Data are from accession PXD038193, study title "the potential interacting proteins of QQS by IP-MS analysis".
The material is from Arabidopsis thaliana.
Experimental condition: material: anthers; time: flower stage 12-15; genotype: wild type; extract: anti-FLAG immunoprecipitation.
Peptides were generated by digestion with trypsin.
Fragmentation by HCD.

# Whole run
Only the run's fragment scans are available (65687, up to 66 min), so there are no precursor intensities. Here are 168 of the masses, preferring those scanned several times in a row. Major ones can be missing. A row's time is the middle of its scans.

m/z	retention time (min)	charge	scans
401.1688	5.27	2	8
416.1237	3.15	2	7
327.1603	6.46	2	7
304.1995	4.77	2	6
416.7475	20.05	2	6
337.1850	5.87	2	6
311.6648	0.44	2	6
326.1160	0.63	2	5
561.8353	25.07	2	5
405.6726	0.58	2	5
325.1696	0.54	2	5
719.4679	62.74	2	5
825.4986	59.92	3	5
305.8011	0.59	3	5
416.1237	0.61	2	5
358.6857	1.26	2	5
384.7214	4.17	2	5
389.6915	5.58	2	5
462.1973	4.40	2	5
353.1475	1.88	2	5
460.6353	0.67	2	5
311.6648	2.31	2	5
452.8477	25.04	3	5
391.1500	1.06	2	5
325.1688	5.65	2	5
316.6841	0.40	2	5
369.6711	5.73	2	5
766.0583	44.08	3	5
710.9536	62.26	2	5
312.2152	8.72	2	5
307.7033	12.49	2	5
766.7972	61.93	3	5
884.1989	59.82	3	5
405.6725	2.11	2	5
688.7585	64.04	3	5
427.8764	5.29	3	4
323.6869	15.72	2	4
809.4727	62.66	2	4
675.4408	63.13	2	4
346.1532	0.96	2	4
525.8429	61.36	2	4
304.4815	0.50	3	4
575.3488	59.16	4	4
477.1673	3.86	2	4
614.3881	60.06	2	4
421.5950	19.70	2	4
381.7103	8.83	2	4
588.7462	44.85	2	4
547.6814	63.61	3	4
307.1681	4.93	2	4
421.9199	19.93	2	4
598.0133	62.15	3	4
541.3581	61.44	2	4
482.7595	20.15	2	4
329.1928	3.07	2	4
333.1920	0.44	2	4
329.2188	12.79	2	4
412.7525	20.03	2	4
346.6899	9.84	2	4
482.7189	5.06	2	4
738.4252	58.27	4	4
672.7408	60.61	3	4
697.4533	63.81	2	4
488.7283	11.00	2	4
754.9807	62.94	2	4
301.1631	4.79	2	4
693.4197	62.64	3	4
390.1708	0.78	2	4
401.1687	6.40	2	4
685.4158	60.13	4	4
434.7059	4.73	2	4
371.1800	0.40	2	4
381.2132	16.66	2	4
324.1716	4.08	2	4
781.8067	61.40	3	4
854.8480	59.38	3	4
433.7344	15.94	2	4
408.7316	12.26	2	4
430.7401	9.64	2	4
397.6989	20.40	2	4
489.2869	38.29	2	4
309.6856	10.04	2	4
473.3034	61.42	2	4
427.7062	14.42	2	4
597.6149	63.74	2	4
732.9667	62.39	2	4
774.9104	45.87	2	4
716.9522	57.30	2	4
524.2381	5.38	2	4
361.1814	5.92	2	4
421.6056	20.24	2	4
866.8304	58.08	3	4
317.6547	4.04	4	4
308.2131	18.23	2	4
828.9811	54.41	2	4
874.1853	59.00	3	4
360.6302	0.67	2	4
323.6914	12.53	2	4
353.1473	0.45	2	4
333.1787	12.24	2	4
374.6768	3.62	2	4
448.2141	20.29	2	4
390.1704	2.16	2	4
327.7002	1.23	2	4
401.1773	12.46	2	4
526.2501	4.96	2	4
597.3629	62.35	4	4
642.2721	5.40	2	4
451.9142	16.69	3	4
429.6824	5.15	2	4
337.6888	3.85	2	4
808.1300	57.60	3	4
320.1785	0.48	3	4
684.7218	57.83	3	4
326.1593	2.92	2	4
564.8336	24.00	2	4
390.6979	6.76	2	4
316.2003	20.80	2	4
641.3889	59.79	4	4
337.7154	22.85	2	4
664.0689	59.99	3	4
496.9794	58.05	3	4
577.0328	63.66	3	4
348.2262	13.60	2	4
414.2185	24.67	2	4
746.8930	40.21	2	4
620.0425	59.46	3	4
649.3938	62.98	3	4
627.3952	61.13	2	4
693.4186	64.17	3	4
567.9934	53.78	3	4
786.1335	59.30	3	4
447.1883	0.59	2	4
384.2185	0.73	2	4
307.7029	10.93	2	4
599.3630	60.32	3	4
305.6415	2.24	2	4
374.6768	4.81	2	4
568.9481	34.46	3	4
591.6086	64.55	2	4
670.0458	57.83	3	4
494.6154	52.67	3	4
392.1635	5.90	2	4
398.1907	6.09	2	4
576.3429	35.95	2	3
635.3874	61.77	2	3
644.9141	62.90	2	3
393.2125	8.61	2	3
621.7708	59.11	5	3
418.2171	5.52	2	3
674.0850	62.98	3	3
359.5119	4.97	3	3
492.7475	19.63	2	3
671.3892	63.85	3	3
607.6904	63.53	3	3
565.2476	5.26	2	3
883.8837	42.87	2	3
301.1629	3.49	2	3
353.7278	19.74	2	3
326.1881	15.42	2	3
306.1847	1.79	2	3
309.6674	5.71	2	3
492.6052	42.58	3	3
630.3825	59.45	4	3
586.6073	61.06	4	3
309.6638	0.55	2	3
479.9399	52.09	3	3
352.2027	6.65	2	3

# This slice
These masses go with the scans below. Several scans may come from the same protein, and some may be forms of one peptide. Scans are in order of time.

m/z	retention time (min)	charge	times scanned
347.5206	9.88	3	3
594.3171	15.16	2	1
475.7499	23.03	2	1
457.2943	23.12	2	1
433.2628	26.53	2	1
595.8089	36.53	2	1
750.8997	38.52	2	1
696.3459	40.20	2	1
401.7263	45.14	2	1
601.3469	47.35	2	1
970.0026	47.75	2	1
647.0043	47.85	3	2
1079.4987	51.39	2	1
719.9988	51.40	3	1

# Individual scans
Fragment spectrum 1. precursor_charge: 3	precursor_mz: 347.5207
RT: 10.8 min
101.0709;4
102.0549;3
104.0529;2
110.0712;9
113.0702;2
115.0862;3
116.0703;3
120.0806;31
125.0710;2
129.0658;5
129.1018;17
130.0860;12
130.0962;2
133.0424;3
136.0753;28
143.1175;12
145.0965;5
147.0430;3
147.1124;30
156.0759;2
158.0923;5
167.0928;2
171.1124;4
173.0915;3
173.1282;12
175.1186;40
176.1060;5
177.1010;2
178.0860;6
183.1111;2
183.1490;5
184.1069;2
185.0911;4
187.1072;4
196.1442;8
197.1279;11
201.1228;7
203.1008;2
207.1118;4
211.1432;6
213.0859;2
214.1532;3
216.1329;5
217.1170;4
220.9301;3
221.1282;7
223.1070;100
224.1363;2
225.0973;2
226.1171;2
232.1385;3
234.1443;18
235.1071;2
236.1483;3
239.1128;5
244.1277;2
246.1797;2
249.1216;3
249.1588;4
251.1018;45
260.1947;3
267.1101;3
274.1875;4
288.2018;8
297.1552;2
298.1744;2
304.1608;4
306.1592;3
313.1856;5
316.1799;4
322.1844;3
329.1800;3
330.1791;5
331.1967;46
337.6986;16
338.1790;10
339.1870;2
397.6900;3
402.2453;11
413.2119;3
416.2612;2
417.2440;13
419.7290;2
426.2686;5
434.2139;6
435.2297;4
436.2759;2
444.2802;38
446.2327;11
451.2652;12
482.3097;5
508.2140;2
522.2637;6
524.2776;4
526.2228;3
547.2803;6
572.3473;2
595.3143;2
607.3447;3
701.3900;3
Peptide: TTHEGINLR
How sure: fairly confident
Other possibilities: none
Source protein: DNA replication licensing factor MCM6 (MCM6, F4KAB8)
Fragment assignments: 175.1186 is y1 | 402.2453 is y3 | 110.0712 is immonium H | 288.2018 is y2 | 158.0923 is y1-NH3 | 185.0911 is b2-H2O | 701.3900 is y6 | 102.0549 is immonium E | 526.2228 is b5 | 203.1008 is b2 | 508.2140 is b5-H2O | 572.3473 is y5 | 419.7290 is y7 2+ | 235.1071 is b4 2+

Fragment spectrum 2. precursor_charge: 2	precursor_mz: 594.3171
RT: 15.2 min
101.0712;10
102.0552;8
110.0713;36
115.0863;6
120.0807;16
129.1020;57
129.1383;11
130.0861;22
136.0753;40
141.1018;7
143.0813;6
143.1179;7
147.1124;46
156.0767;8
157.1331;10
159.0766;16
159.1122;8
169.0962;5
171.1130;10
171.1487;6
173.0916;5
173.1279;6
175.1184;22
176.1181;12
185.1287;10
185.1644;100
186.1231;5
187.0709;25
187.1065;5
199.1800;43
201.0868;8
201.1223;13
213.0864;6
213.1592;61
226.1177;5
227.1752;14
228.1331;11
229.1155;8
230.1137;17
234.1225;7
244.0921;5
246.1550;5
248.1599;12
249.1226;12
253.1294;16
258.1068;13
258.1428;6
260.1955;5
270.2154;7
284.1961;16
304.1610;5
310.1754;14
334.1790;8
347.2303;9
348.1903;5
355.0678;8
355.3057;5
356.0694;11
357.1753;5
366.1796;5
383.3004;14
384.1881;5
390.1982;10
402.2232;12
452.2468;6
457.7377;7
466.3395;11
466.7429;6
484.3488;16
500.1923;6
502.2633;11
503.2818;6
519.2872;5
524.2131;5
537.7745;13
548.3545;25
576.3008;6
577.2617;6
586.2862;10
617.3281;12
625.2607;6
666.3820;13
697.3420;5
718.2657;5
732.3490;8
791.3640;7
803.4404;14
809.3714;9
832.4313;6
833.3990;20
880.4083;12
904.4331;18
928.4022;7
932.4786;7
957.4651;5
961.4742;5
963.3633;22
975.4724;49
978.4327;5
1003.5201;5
Peptide: VLAATDNLNEK
How sure: confident
Other possibilities: none
Source protein: non-specific serine/threonine protein kinase (AT9943_LOCUS5353, A0A7G2E5H7)
Fragment assignments: 185.1644 is a2 | 213.1592 is b2 | 129.1020 is y1-H2O | 975.4724 is y9 | 147.1124 is y1 | 130.0861 is y1-NH3 | 833.3990 is y7 | 904.4331 is y8 | 284.1961 is b3 | 617.3281 is y5 | 390.1982 is y3 | 732.3490 is y6 | 102.0552 is immonium E | 258.1428 is y2-H2O | 503.2818 is y4 | 957.4651 is y9-H2O | 357.1753 is int. LNE
Apparently also in the isolation window: DAAEHTLAAYK (2+, m/z 595.30): 187.0709 is b2 | 258.1068 is b3 | 310.1754 is y2 | 452.2468 is y4 | 625.2607 is b6 | 666.3820 is y6 | 803.4404 is y7 | 809.3714 is b8 | 880.4083 is b9 | 932.4786 is y8 | 1003.5201 is y9

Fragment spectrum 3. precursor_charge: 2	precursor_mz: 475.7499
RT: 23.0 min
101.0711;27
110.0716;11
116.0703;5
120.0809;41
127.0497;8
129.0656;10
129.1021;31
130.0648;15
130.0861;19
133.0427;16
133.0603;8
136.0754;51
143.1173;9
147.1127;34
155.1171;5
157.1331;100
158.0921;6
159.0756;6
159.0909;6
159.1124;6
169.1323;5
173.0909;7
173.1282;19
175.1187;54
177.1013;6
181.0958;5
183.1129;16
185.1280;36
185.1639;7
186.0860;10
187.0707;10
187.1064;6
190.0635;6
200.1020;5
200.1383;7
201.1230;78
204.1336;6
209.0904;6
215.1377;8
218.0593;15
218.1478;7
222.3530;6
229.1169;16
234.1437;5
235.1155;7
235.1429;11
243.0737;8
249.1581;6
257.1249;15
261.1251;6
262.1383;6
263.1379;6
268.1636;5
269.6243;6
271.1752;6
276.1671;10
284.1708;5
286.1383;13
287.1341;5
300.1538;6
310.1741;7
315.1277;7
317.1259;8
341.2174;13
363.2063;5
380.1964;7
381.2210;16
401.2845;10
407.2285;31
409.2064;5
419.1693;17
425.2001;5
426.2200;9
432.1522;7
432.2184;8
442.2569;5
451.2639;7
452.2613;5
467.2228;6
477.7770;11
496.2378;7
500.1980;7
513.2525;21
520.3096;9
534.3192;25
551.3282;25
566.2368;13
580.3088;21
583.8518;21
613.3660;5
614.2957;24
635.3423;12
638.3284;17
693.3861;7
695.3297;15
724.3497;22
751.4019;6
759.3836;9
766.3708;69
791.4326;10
Peptide: AIADEYLR
How sure: confident
Other possibilities: none
Source protein: DNA replication licensing factor MCM6 (MCM6, F4KAB8)
Fragment assignments: 157.1331 is a2 | 766.3708 is y6 | 175.1187 is y1 | 136.0754 is immonium Y | 185.1280 is b2 | 580.3088 is y4 | 695.3297 is y5 | 451.2639 is y3 | 271.1752 is y2-NH3 | 300.1538 is int. IAD | 158.0921 is y1-NH3
Apparently also in the isolation window: C(cam)GVDLPYK (2+, m/z 476.23): 147.1127 is y1 | 218.0593 is b2 | 310.1741 is y2 | 317.1259 is b3 | 407.2285 is y3 | 432.1522 is b4 | 520.3096 is y4 | 635.3423 is y5 | 791.4326 is y7

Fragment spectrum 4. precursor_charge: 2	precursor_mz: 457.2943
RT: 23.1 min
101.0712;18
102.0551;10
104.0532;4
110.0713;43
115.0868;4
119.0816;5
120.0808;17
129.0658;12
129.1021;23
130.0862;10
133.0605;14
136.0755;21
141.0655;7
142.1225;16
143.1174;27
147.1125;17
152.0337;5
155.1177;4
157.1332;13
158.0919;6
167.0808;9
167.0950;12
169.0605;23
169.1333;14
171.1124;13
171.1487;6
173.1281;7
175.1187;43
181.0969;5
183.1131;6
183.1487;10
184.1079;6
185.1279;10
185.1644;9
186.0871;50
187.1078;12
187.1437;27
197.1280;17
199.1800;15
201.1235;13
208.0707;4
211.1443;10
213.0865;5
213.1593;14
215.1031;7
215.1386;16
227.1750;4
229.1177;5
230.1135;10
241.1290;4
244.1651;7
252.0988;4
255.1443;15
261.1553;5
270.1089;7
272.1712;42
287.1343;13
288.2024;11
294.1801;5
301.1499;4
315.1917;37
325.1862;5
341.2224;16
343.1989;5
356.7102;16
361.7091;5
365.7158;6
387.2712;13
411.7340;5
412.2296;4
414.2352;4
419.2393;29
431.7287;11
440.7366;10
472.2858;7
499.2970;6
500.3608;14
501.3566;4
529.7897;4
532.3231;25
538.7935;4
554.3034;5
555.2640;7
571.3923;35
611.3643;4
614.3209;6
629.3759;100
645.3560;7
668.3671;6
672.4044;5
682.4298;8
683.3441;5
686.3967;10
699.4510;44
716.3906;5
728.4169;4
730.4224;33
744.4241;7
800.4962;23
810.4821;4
Peptide: ITQALVIR
How sure: confident
Other possibilities: none
Source protein: DNA replication licensing factor MCM6 (MCM6, F4KAB8)
Fragment assignments: 699.4510 is y6 | 175.1187 is y1 | 571.3923 is y5 | 187.1437 is a2 | 800.4962 is y7 | 101.0712 is immonium Q | 197.1280 is b2-H2O | 215.1386 is b2 | 500.3608 is y4 | 387.2712 is y3 | 288.2024 is y2 | 682.4298 is y6-NH3 | 158.0919 is y1-NH3 | 343.1989 is b3 | 325.1862 is b3-H2O | 301.1499 is int. TQA | 414.2352 is b4

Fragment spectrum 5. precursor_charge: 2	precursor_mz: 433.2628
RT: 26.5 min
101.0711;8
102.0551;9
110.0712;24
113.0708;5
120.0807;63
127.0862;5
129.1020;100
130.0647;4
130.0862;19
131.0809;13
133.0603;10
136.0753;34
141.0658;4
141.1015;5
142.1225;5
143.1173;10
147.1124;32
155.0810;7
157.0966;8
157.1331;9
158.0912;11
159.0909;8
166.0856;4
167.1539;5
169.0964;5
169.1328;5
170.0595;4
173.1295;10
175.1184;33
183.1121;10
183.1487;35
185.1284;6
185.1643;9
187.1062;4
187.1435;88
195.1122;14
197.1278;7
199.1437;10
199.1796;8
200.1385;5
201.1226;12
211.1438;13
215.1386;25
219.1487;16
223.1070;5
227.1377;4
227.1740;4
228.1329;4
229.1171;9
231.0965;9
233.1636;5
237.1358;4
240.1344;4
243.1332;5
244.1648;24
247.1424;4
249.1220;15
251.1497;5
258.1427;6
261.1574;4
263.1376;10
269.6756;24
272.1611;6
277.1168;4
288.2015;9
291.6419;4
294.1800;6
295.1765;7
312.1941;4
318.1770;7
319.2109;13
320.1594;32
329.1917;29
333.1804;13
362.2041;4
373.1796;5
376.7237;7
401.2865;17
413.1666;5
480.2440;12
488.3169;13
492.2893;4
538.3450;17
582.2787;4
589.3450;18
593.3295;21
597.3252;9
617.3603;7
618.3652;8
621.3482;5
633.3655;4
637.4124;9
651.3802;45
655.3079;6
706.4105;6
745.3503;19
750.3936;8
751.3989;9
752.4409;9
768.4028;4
Peptide: TLYTVLR
How sure: fairly confident
Other possibilities: none
Source protein: Small ribosomal subunit protein uS10m (RPS10, P42797)
Fragment assignments: 187.1435 is a2 | 651.3802 is y5 | 136.0753 is immonium Y | 175.1184 is y1 | 215.1386 is b2 | 488.3169 is y4 | 158.0912 is y1-NH3 | 288.2015 is y2 | 197.1278 is b2-H2O | 633.3655 is y5-H2O

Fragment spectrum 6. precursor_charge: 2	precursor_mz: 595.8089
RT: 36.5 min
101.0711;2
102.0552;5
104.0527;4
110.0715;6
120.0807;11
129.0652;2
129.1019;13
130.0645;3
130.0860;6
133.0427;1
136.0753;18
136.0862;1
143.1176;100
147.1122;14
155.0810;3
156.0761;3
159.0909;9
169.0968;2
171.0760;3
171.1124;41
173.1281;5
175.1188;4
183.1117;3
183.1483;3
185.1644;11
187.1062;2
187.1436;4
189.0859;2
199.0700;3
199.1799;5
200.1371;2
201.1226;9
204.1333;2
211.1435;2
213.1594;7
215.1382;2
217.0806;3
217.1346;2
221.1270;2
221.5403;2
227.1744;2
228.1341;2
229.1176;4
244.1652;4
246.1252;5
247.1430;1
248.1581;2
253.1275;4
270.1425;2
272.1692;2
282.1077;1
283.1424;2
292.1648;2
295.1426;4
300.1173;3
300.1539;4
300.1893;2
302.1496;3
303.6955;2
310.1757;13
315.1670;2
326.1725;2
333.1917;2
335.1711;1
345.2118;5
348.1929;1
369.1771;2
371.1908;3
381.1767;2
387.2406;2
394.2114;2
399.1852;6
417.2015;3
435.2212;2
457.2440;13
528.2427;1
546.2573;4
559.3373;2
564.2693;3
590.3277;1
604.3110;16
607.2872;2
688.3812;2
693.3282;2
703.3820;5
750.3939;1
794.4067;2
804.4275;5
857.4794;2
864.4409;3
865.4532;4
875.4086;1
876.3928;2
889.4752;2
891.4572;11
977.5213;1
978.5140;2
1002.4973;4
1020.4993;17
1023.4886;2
Peptide: AVESTVFFYK
How sure: confident
Other possibilities: none
Source protein: 14-3-3-like protein GF14 epsilon (GRF10, P48347)
Fragment assignments: 143.1176 is a2 | 171.1124 is b2 | 136.0753 is immonium Y | 1020.4993 is y8 | 604.3110 is y4 | 147.1122 is y1 | 129.1019 is y1-H2O | 310.1757 is y2 | 457.2440 is y3 | 891.4572 is y7 | 120.0807 is immonium F | 201.1226 is int. TV | 130.0860 is y1-NH3 | 703.3820 is y5 | 102.0552 is immonium E | 173.1281 is int. TV-CO | 804.4275 is y6 | 1002.4973 is y8-H2O | 295.1426 is int. FF | 300.1539 is b3 | 229.1176 is int. VE | 171.0760 is int. ST-H2O | 199.0700 is int. ES-H2O | 217.0806 is int. ES | 183.1117 is int. TV-H2O | 189.0859 is int. ST | 394.2114 is int. VFF | 292.1648 is y2-H2O | 435.2212 is int. STVF | 369.1771 is b4-H2O | 247.1430 is int. VF | 348.1929 is int. TVF

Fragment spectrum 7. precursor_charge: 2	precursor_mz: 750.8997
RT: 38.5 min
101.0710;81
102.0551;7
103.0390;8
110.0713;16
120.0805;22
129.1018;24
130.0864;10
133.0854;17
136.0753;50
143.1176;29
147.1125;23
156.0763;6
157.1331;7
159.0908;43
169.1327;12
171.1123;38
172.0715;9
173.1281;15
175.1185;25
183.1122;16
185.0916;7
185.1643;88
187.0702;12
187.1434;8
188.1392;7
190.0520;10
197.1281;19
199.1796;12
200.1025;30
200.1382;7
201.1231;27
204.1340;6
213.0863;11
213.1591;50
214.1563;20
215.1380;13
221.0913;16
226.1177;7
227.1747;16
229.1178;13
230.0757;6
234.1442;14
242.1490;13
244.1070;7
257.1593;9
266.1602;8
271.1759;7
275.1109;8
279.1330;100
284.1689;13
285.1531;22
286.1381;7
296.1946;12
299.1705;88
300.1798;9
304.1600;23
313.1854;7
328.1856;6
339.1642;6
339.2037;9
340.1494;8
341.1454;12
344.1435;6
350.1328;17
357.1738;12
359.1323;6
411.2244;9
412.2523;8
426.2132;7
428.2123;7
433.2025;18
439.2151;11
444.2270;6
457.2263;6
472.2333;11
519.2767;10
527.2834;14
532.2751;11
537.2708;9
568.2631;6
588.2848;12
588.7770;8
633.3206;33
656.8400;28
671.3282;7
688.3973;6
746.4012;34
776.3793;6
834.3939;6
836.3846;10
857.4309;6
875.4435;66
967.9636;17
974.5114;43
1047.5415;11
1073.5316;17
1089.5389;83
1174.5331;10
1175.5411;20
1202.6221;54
Peptide: VAQLDVELTVEER
How sure: confident
Other possibilities: none
Source protein: 14-3-3-like protein GF14 epsilon (GRF10, P48347)
Fragment assignments: 299.1705 is b3 | 1089.5389 is y9 | 101.0710 is immonium Q | 875.4435 is y7 | 1202.6221 is y10 | 974.5114 is y8 | 171.1123 is b2 | 746.4012 is y6 | 633.3206 is y5 | 143.1176 is a2 | 656.8400 is y11-H2O 2+ | 175.1185 is y1 | 304.1600 is y2 | 433.2025 is y3 | 527.2834 is b5 | 357.1738 is int. QLD | 532.2751 is y4 | 412.2523 is b4 | 313.1854 is int. AQL | 428.2123 is int. AQLD | 271.1759 is a3 | 102.0551 is immonium E | 328.1856 is int. LDV | 457.2263 is int. LDVE | 857.4309 is y7-H2O | 344.1435 is int. DVE

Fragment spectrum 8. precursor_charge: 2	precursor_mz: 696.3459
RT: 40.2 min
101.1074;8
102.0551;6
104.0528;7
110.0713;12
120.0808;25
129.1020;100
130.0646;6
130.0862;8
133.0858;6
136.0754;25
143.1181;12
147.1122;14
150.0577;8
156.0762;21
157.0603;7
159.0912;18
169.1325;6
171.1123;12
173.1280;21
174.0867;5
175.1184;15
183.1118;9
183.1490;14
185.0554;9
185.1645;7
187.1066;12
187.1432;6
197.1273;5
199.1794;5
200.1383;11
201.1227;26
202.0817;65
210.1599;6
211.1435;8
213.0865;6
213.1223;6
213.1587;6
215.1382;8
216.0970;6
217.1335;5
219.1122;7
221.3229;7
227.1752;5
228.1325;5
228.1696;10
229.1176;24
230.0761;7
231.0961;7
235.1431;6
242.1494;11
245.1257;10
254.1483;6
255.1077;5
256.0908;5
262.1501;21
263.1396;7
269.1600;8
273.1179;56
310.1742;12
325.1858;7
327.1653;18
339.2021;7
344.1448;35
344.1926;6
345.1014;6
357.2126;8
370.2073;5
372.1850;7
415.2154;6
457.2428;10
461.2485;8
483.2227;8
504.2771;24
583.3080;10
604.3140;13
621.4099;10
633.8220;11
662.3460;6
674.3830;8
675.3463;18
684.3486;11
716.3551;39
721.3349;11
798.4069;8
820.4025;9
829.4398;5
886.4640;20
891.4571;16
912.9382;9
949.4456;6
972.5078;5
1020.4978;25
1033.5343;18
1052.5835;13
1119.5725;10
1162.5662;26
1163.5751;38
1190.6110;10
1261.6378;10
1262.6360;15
Against scan 6, the neutral mass is about 201.07 Da heavier. Shared peaks include scan 6's y1, y2, y3, y4, y7 and y8. Moved by the same mass: that scan's b2 to 372.1850 (b4 here).
Peptide: SNAVESTVFFYK
How sure: confident
Other possibilities: none
Source protein: 14-3-3-like protein GF14 epsilon (GRF10, P48347)
Fragment assignments: 129.1020 is y1-H2O | 202.0817 is b2 | 273.1179 is b3 | 136.0754 is immonium Y | 1020.4978 is y8 | 120.0808 is immonium F | 891.4571 is y7 | 147.1122 is y1 | 604.3140 is y4 | 310.1742 is y2 | 457.2428 is y3 | 245.1257 is a3 | 1119.5725 is y9 | 1190.6110 is y10 | 185.0554 is b2-NH3 | 483.2227 is b5-H2O | 101.1074 is immonium K | 130.0862 is y1-NH3 | 372.1850 is b4 | 102.0551 is immonium E | 344.1926 is a4 | 255.1077 is b3-H2O | 174.0867 is a2 | 256.0908 is b3-NH3

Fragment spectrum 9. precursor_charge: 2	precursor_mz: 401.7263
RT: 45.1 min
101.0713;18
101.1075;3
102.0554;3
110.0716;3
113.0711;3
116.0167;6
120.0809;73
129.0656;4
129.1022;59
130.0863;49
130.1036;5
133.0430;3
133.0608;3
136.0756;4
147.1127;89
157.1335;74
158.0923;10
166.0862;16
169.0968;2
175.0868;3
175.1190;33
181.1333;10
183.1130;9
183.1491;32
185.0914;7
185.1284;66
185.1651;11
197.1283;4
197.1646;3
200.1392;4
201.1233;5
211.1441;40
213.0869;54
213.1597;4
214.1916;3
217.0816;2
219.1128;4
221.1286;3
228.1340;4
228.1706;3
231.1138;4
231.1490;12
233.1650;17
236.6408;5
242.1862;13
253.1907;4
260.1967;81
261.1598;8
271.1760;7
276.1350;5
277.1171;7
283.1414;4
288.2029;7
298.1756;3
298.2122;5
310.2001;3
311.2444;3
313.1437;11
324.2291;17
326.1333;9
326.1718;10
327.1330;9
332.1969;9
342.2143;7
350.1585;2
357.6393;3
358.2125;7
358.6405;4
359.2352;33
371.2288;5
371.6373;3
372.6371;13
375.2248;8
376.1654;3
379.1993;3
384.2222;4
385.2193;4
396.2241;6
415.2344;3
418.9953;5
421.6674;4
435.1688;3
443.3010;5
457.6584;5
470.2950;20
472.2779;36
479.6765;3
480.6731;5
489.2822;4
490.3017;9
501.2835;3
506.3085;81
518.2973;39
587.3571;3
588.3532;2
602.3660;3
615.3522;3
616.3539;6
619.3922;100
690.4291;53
Peptide: not identified
Part of the spectrum fits: KIEFPLPDIK (3+, m/z 400.57): 147.1127 is y1 | 242.1862 is b2 | 260.1967 is y2 | 371.2288 is b3 | 375.2248 is y3 | 472.2779 is y4 | 518.2973 is b4 | 615.3522 is b5

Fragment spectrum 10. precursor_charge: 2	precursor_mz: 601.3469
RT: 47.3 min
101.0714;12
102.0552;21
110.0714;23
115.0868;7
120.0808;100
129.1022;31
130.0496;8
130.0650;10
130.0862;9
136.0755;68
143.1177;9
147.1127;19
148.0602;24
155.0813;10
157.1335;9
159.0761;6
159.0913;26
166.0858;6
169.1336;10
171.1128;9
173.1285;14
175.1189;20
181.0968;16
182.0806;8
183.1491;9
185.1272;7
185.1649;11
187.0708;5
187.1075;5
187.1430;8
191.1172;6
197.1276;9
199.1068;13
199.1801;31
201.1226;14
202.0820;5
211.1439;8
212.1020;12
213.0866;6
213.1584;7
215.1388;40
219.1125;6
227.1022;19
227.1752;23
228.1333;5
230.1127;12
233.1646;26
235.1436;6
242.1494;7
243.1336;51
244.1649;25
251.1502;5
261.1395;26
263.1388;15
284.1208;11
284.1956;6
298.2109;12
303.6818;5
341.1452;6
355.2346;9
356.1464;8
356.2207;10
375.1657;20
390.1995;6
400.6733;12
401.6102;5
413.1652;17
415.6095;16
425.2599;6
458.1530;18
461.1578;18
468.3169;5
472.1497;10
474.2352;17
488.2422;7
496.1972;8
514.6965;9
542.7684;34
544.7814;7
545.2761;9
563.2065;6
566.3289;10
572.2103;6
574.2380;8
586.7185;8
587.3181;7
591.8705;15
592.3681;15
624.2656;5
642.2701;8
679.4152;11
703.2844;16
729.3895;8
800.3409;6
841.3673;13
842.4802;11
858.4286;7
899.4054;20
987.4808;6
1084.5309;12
Peptide: ILAVAPNYVIE
How sure: confident
Other possibilities: none
Source protein: DNA replication licensing factor MCM6 (MCM6, F4KAB8)
Fragment assignments: 136.0755 is immonium Y | 243.1336 is y2-H2O | 199.1801 is a2 | 261.1395 is y2 | 148.0602 is y1 | 227.1752 is b2 | 102.0552 is immonium E | 298.2109 is b3 | 842.4802 is b8 | 679.4152 is b7 | 130.0496 is y1-H2O | 468.3169 is b5

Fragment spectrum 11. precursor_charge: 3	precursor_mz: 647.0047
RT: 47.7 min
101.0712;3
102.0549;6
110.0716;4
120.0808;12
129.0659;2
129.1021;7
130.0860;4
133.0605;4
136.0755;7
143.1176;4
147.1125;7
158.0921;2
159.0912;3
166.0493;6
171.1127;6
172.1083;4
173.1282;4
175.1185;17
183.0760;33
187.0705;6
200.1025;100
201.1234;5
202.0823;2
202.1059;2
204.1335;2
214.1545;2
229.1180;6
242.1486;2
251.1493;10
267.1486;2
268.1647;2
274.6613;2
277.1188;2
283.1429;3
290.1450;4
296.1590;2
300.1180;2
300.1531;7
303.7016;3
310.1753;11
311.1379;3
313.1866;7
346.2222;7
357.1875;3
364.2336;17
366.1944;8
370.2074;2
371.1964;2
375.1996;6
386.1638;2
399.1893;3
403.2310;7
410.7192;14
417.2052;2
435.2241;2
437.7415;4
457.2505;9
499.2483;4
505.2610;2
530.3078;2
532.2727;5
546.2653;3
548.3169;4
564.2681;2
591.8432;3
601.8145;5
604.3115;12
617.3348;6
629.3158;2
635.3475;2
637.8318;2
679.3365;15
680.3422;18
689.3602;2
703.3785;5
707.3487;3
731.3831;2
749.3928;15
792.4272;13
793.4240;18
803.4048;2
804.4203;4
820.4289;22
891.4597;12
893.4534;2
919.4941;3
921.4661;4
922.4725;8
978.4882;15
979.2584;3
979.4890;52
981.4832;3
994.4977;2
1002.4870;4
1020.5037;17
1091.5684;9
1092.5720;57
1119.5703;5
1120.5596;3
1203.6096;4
Against scan 8, the neutral mass is about 547.32 Da heavier. Recurring here: scan 8's y1, y2, y4, y7, y8 and y9. Moved by the same mass: scan 8's b2 to 749.3928 (b7 here), b3 to 820.4289 (b8 here), b4 to 919.4941 (b9 here).
Peptide: HLIPSSNAVESTVFFYK
How sure: confident
Other possibilities: none
Source protein: 14-3-3-like protein GF14 epsilon (GRF10, P48347)
Fragment assignments: 820.4289 is b8 | 1020.5037 is y8 | 364.2336 is b3 | 749.3928 is b7 | 410.7192 is b8 2+ | 604.3115 is y4 | 120.0808 is immonium F | 891.4597 is y7 | 310.1753 is y2 | 251.1493 is b2 | 366.1944 is b7-H2O 2+ | 300.1531 is int. AVE | 346.2222 is b3-H2O | 129.1021 is y1-H2O | 147.1125 is y1 | 136.0755 is immonium Y | 617.3348 is b6-H2O | 375.1996 is b7 2+ | 102.0549 is immonium E | 703.3785 is y5 | 1119.5703 is y9 | 1002.4870 is y8-H2O | 548.3169 is b5 | 804.4203 is y6 | 110.0716 is immonium H | 130.0860 is y1-NH3 | 919.4941 is b9 | 530.3078 is b5-H2O | 635.3475 is b6 | 386.1638 is int. PSSN | 274.6613 is b5 2+ | 731.3831 is b7-H2O | 435.2241 is int. STVF | 803.4048 is b8-NH3
Apparently also in the isolation window: AQLGEIFELDR (2+, m/z 645.84): 175.1185 is y1 | 200.1025 is b2 | 290.1450 is y2 | 313.1866 is b3 | 370.2074 is b4 | 403.2310 is y3 | 499.2483 is b5 | 532.2727 is y4 | 679.3365 is y5 | 792.4272 is y6 | 921.4661 is y7 | 978.4882 is y8 | 1091.5684 is y9

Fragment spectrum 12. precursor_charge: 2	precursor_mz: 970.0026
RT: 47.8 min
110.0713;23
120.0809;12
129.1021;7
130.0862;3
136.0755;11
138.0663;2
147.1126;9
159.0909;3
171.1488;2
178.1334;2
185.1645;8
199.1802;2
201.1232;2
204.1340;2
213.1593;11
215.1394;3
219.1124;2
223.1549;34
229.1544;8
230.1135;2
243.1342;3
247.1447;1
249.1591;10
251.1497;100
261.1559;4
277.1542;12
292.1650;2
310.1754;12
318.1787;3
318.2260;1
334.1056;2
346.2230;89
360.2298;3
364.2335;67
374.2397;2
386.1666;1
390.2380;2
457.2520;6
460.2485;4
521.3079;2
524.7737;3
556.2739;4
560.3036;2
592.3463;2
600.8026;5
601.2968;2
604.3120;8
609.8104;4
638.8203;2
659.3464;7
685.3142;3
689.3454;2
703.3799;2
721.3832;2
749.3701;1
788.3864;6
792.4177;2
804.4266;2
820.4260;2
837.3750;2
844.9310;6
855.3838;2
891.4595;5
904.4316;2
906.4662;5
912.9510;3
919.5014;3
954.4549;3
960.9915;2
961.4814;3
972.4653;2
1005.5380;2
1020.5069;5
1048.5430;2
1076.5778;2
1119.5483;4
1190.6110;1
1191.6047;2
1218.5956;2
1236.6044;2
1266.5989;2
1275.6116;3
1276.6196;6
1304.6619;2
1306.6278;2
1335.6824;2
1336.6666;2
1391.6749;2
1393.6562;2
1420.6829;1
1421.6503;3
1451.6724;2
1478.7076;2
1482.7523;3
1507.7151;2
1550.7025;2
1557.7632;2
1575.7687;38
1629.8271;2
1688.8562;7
The same neutral mass as scan 11, at another charge and at about the same time. Recurring here: that scan's b9, y1, y2, y4, y5, y6, y7 and y8.
Peptide: HLIPSSNAVESTVFFYK
How sure: confident
Other possibilities: none
Source protein: 14-3-3-like protein GF14 epsilon (GRF10, P48347)
Fragment assignments: 251.1497 is b2 | 346.2230 is b3-H2O | 364.2335 is b3 | 1575.7687 is y14 | 223.1549 is a2 | 110.0713 is immonium H | 120.0809 is immonium F | 310.1754 is y2 | 136.0755 is immonium Y | 147.1126 is y1 | 604.3120 is y4 | 129.1021 is y1-H2O | 1688.8562 is y15 | 659.3464 is b13-H2O 2+ | 457.2520 is y3 | 844.9310 is y15 2+ | 788.3864 is y14 2+ | 891.4595 is y7 | 1020.5069 is y8 | 460.2485 is b9 2+ | 609.8104 is b12-H2O 2+ | 556.2739 is int. PSSNAV | 524.7737 is b10 2+ | 130.0862 is y1-NH3 | 919.5014 is b9 | 961.4814 is p-NH3 2+ | 1482.7523 is b14 | 703.3799 is y5 | 960.9915 is p-H2O 2+ | 1478.7076 is y13 | 1557.7632 is y14-H2O | 820.4260 is b8 | 292.1650 is y2-H2O | 1218.5956 is b12-H2O | 804.4266 is y6 | 1335.6824 is b13 | 1391.6749 is y12 | 1629.8271 is b15 | 1236.6044 is b12 | 1048.5430 is b10 | 201.1232 is int. TV | 1304.6619 is y11 | 1190.6110 is y10 | 247.1447 is int. VF | 386.1666 is int. PSSN
Apparently also in the isolation window: LYLEDDDAVNAEAFINK (2+, m/z 970.46): 261.1559 is y2 | 277.1542 is b2 | 374.2397 is y3 | 390.2380 is b3 | 521.3079 is y4 | 592.3463 is y5 | 721.3832 is y6 | 906.4662 is y8 | 1005.5380 is y9 | 1076.5778 is y10 | 1191.6047 is y11 | 1306.6278 is y12 | 1421.6503 is y13 | 1550.7025 is y14

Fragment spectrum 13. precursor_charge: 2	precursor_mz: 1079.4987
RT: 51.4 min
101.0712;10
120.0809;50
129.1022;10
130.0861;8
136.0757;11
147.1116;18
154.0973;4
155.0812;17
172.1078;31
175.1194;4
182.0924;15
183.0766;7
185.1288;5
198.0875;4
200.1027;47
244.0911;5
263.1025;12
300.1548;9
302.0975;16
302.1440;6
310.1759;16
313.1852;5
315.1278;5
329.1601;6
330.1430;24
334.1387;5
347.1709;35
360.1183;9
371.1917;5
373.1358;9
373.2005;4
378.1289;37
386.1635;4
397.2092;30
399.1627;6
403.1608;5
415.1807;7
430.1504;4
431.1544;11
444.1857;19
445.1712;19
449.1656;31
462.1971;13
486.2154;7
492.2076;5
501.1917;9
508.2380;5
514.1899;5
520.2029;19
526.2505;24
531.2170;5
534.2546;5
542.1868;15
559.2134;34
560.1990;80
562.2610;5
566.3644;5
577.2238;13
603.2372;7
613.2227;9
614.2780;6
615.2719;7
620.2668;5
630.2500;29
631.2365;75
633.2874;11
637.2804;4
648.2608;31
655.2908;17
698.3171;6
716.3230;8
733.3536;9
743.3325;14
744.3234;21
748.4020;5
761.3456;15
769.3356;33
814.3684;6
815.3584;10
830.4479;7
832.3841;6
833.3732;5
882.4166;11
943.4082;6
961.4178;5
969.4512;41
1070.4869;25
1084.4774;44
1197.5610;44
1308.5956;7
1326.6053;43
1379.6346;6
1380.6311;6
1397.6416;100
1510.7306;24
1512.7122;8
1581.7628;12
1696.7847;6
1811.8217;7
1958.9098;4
Peptide: QAFDDAIAELDSLNEESYK
How sure: confident
Other possibilities: none
Source protein: 14-3-3-like protein GF14 epsilon (GRF10, P48347)
Fragment assignments: 1397.6416 is y12 | 560.1990 is b5-NH3 | 631.2365 is b6-NH3 | 120.0809 is immonium F | 200.1027 is b2 | 1197.5610 is y10 | 1084.4774 is y9 | 1326.6053 is y11 | 969.4512 is y8 | 378.1289 is int. FDD | 347.1709 is b3 | 559.2134 is b5-H2O | 769.3356 is y6 | 449.1656 is int. AFDD | 648.2608 is b6 | 172.1078 is a2 | 397.2092 is y3 | 630.2500 is b6-H2O | 1070.4869 is p-H2O 2+ | 1510.7306 is y13 | 526.2505 is y4 | 330.1430 is b3-NH3 | 744.3234 is b7-NH3 | 445.1712 is b4-NH3 | 444.1857 is b4-H2O | 147.1116 is y1 | 655.2908 is y5 | 302.0975 is int. DDA | 310.1759 is y2 | 182.0924 is b2-H2O | 761.3456 is b7 | 743.3325 is b7-H2O | 462.1971 is b4 | 577.2238 is b5 | 263.1025 is int. FD | 1581.7628 is y14 | 136.0757 is immonium Y | 882.4166 is y7 | 815.3584 is b8-NH3 | 129.1022 is y1-H2O | 101.0712 is a1 | 373.1358 is int. NEE | 300.1548 is int. DAI | 733.3536 is a7 | 130.0861 is y1-NH3 | 183.0766 is b2-NH3 | 415.1807 is int. DDAI | 486.2154 is int. LNEE | 1811.8217 is y16 | 1308.5956 is y11-H2O | 329.1601 is b3-H2O | 814.3684 is b8-H2O | 1380.6311 is y12-H2O 13C | 943.4082 is b9-H2O | 1379.6346 is y12-H2O | 832.3841 is b8 | 1696.7847 is y15 | 620.2668 is a6 | 961.4178 is b9 | 185.1288 is int. AI | 244.0911 is int. NE | 508.2380 is y4-H2O | 334.1387 is int. AFD | 371.1917 is int. DAIA | 637.2804 is y5-H2O

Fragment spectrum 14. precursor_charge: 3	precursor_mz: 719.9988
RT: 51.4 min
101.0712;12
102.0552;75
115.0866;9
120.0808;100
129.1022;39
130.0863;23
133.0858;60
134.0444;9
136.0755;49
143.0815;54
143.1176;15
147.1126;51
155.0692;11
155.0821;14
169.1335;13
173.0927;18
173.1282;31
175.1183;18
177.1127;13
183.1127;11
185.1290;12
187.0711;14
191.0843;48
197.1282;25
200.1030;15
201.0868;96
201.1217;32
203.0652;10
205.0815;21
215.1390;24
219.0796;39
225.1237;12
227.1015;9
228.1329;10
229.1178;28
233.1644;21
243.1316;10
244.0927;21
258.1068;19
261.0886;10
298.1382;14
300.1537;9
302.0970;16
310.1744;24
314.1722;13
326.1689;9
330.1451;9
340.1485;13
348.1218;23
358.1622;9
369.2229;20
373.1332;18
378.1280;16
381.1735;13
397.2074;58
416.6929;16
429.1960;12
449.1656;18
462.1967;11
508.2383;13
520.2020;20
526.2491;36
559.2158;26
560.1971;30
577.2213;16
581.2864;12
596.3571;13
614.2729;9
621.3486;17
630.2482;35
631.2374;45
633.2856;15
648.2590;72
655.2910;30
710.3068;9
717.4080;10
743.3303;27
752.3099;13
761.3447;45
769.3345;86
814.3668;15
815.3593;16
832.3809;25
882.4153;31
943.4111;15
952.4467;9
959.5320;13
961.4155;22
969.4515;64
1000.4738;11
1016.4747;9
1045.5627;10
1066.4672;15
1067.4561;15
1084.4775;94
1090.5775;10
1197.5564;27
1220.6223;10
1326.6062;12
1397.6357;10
Same neutral mass as scan 13, at another charge and at about the same time. Shared peaks include scan 13's y5, y6, y7, y8, y9, y10, y11 and y12.
Peptide: QAFDDAIAELDSLNEESYK
How sure: confident
Other possibilities: none
Source protein: 14-3-3-like protein GF14 epsilon (GRF10, P48347)
Fragment assignments: 120.0808 is immonium F | 201.0868 is int. AE | 1084.4775 is y9 | 769.3345 is y6 | 102.0552 is immonium E | 648.2590 is b6 | 969.4515 is y8 | 397.2074 is y3 | 147.1126 is y1 | 136.0755 is immonium Y | 761.3447 is b7 | 631.2374 is b6-NH3 | 129.1022 is y1-H2O | 526.2491 is y4 | 630.2482 is b6-H2O | 201.1217 is int. SL | 173.1282 is int. SL-CO | 882.4153 is y7 | 655.2910 is y5 | 560.1971 is b5-NH3 | 229.1178 is int. LD | 743.3303 is b7-H2O | 1197.5564 is y10 | 559.2158 is b5-H2O | 832.3809 is b8 | 215.1390 is int. EL-CO | 310.1744 is y2 | 130.0863 is y1-NH3 | 961.4155 is b9 | 244.0927 is int. NE | 173.0927 is int. AE-CO | 449.1656 is int. AFDD | 373.1332 is int. NEE | 302.0970 is int. DDA | 378.1280 is int. FDD | 815.3593 is b8-NH3 | 577.2213 is b5 | 814.3668 is b8-H2O | 1066.4672 is y9-H2O | 200.1030 is b2 | 1067.4561 is y9-NH3 | 943.4111 is b9-H2O | 187.0711 is int. DA | 752.3099 is y6-NH3 | 314.1722 is int. IAE | 508.2383 is y4-H2O | 340.1485 is int. ELD-H2O | 185.1290 is int. AI | 225.1237 is int. EL-H2O | 101.0712 is a1 | 1326.6062 is y11 | 429.1960 is int. AELD | 183.1127 is int. SL-H2O | 462.1967 is b4 | 243.1316 is int. EL | 228.1329 is int. LN | 1397.6357 is y12 | 203.0652 is int. DS | 300.1537 is int. DAI | 330.1451 is b3-NH3 | 358.1622 is int. ELD

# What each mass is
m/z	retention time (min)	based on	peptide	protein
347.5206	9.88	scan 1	TTHEGINLR	MCM6
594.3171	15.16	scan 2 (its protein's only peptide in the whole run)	VLAATDNLNEK	non-specific serine/threonine protein kinase (A0A7G2E5H7) (rests on one peptide)
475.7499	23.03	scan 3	AIADEYLR	MCM6
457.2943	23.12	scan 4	ITQALVIR	MCM6
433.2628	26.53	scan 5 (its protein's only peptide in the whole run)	TLYTVLR	RPS10 (rests on one peptide)
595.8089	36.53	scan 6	AVESTVFFYK	GRF10
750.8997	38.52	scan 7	VAQLDVELTVEER	GRF10
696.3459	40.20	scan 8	SNAVESTVFFYK	GRF10
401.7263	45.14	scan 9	not assigned	-
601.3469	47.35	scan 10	ILAVAPNYVIE	MCM6
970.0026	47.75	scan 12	HLIPSSNAVESTVFFYK	GRF10
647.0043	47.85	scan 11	HLIPSSNAVESTVFFYK	GRF10
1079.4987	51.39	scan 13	QAFDDAIAELDSLNEESYK	GRF10
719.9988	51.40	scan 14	QAFDDAIAELDSLNEESYK	GRF10

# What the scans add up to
- Scans 1, 3, 4 and 10: 4 peptides of DNA replication licensing factor MCM6 (MCM6, F4KAB8). These scans cover residues 70-77, 378-386, 723-730 and 821-831 of its 831 residues.
- Scans 6, 7, 8, 11, 12, 13 and 14: 5 peptides of 14-3-3-like protein GF14 epsilon (GRF10, P48347). These scans cover residues 31-43, 108-124 and 198-216 of its 254 residues.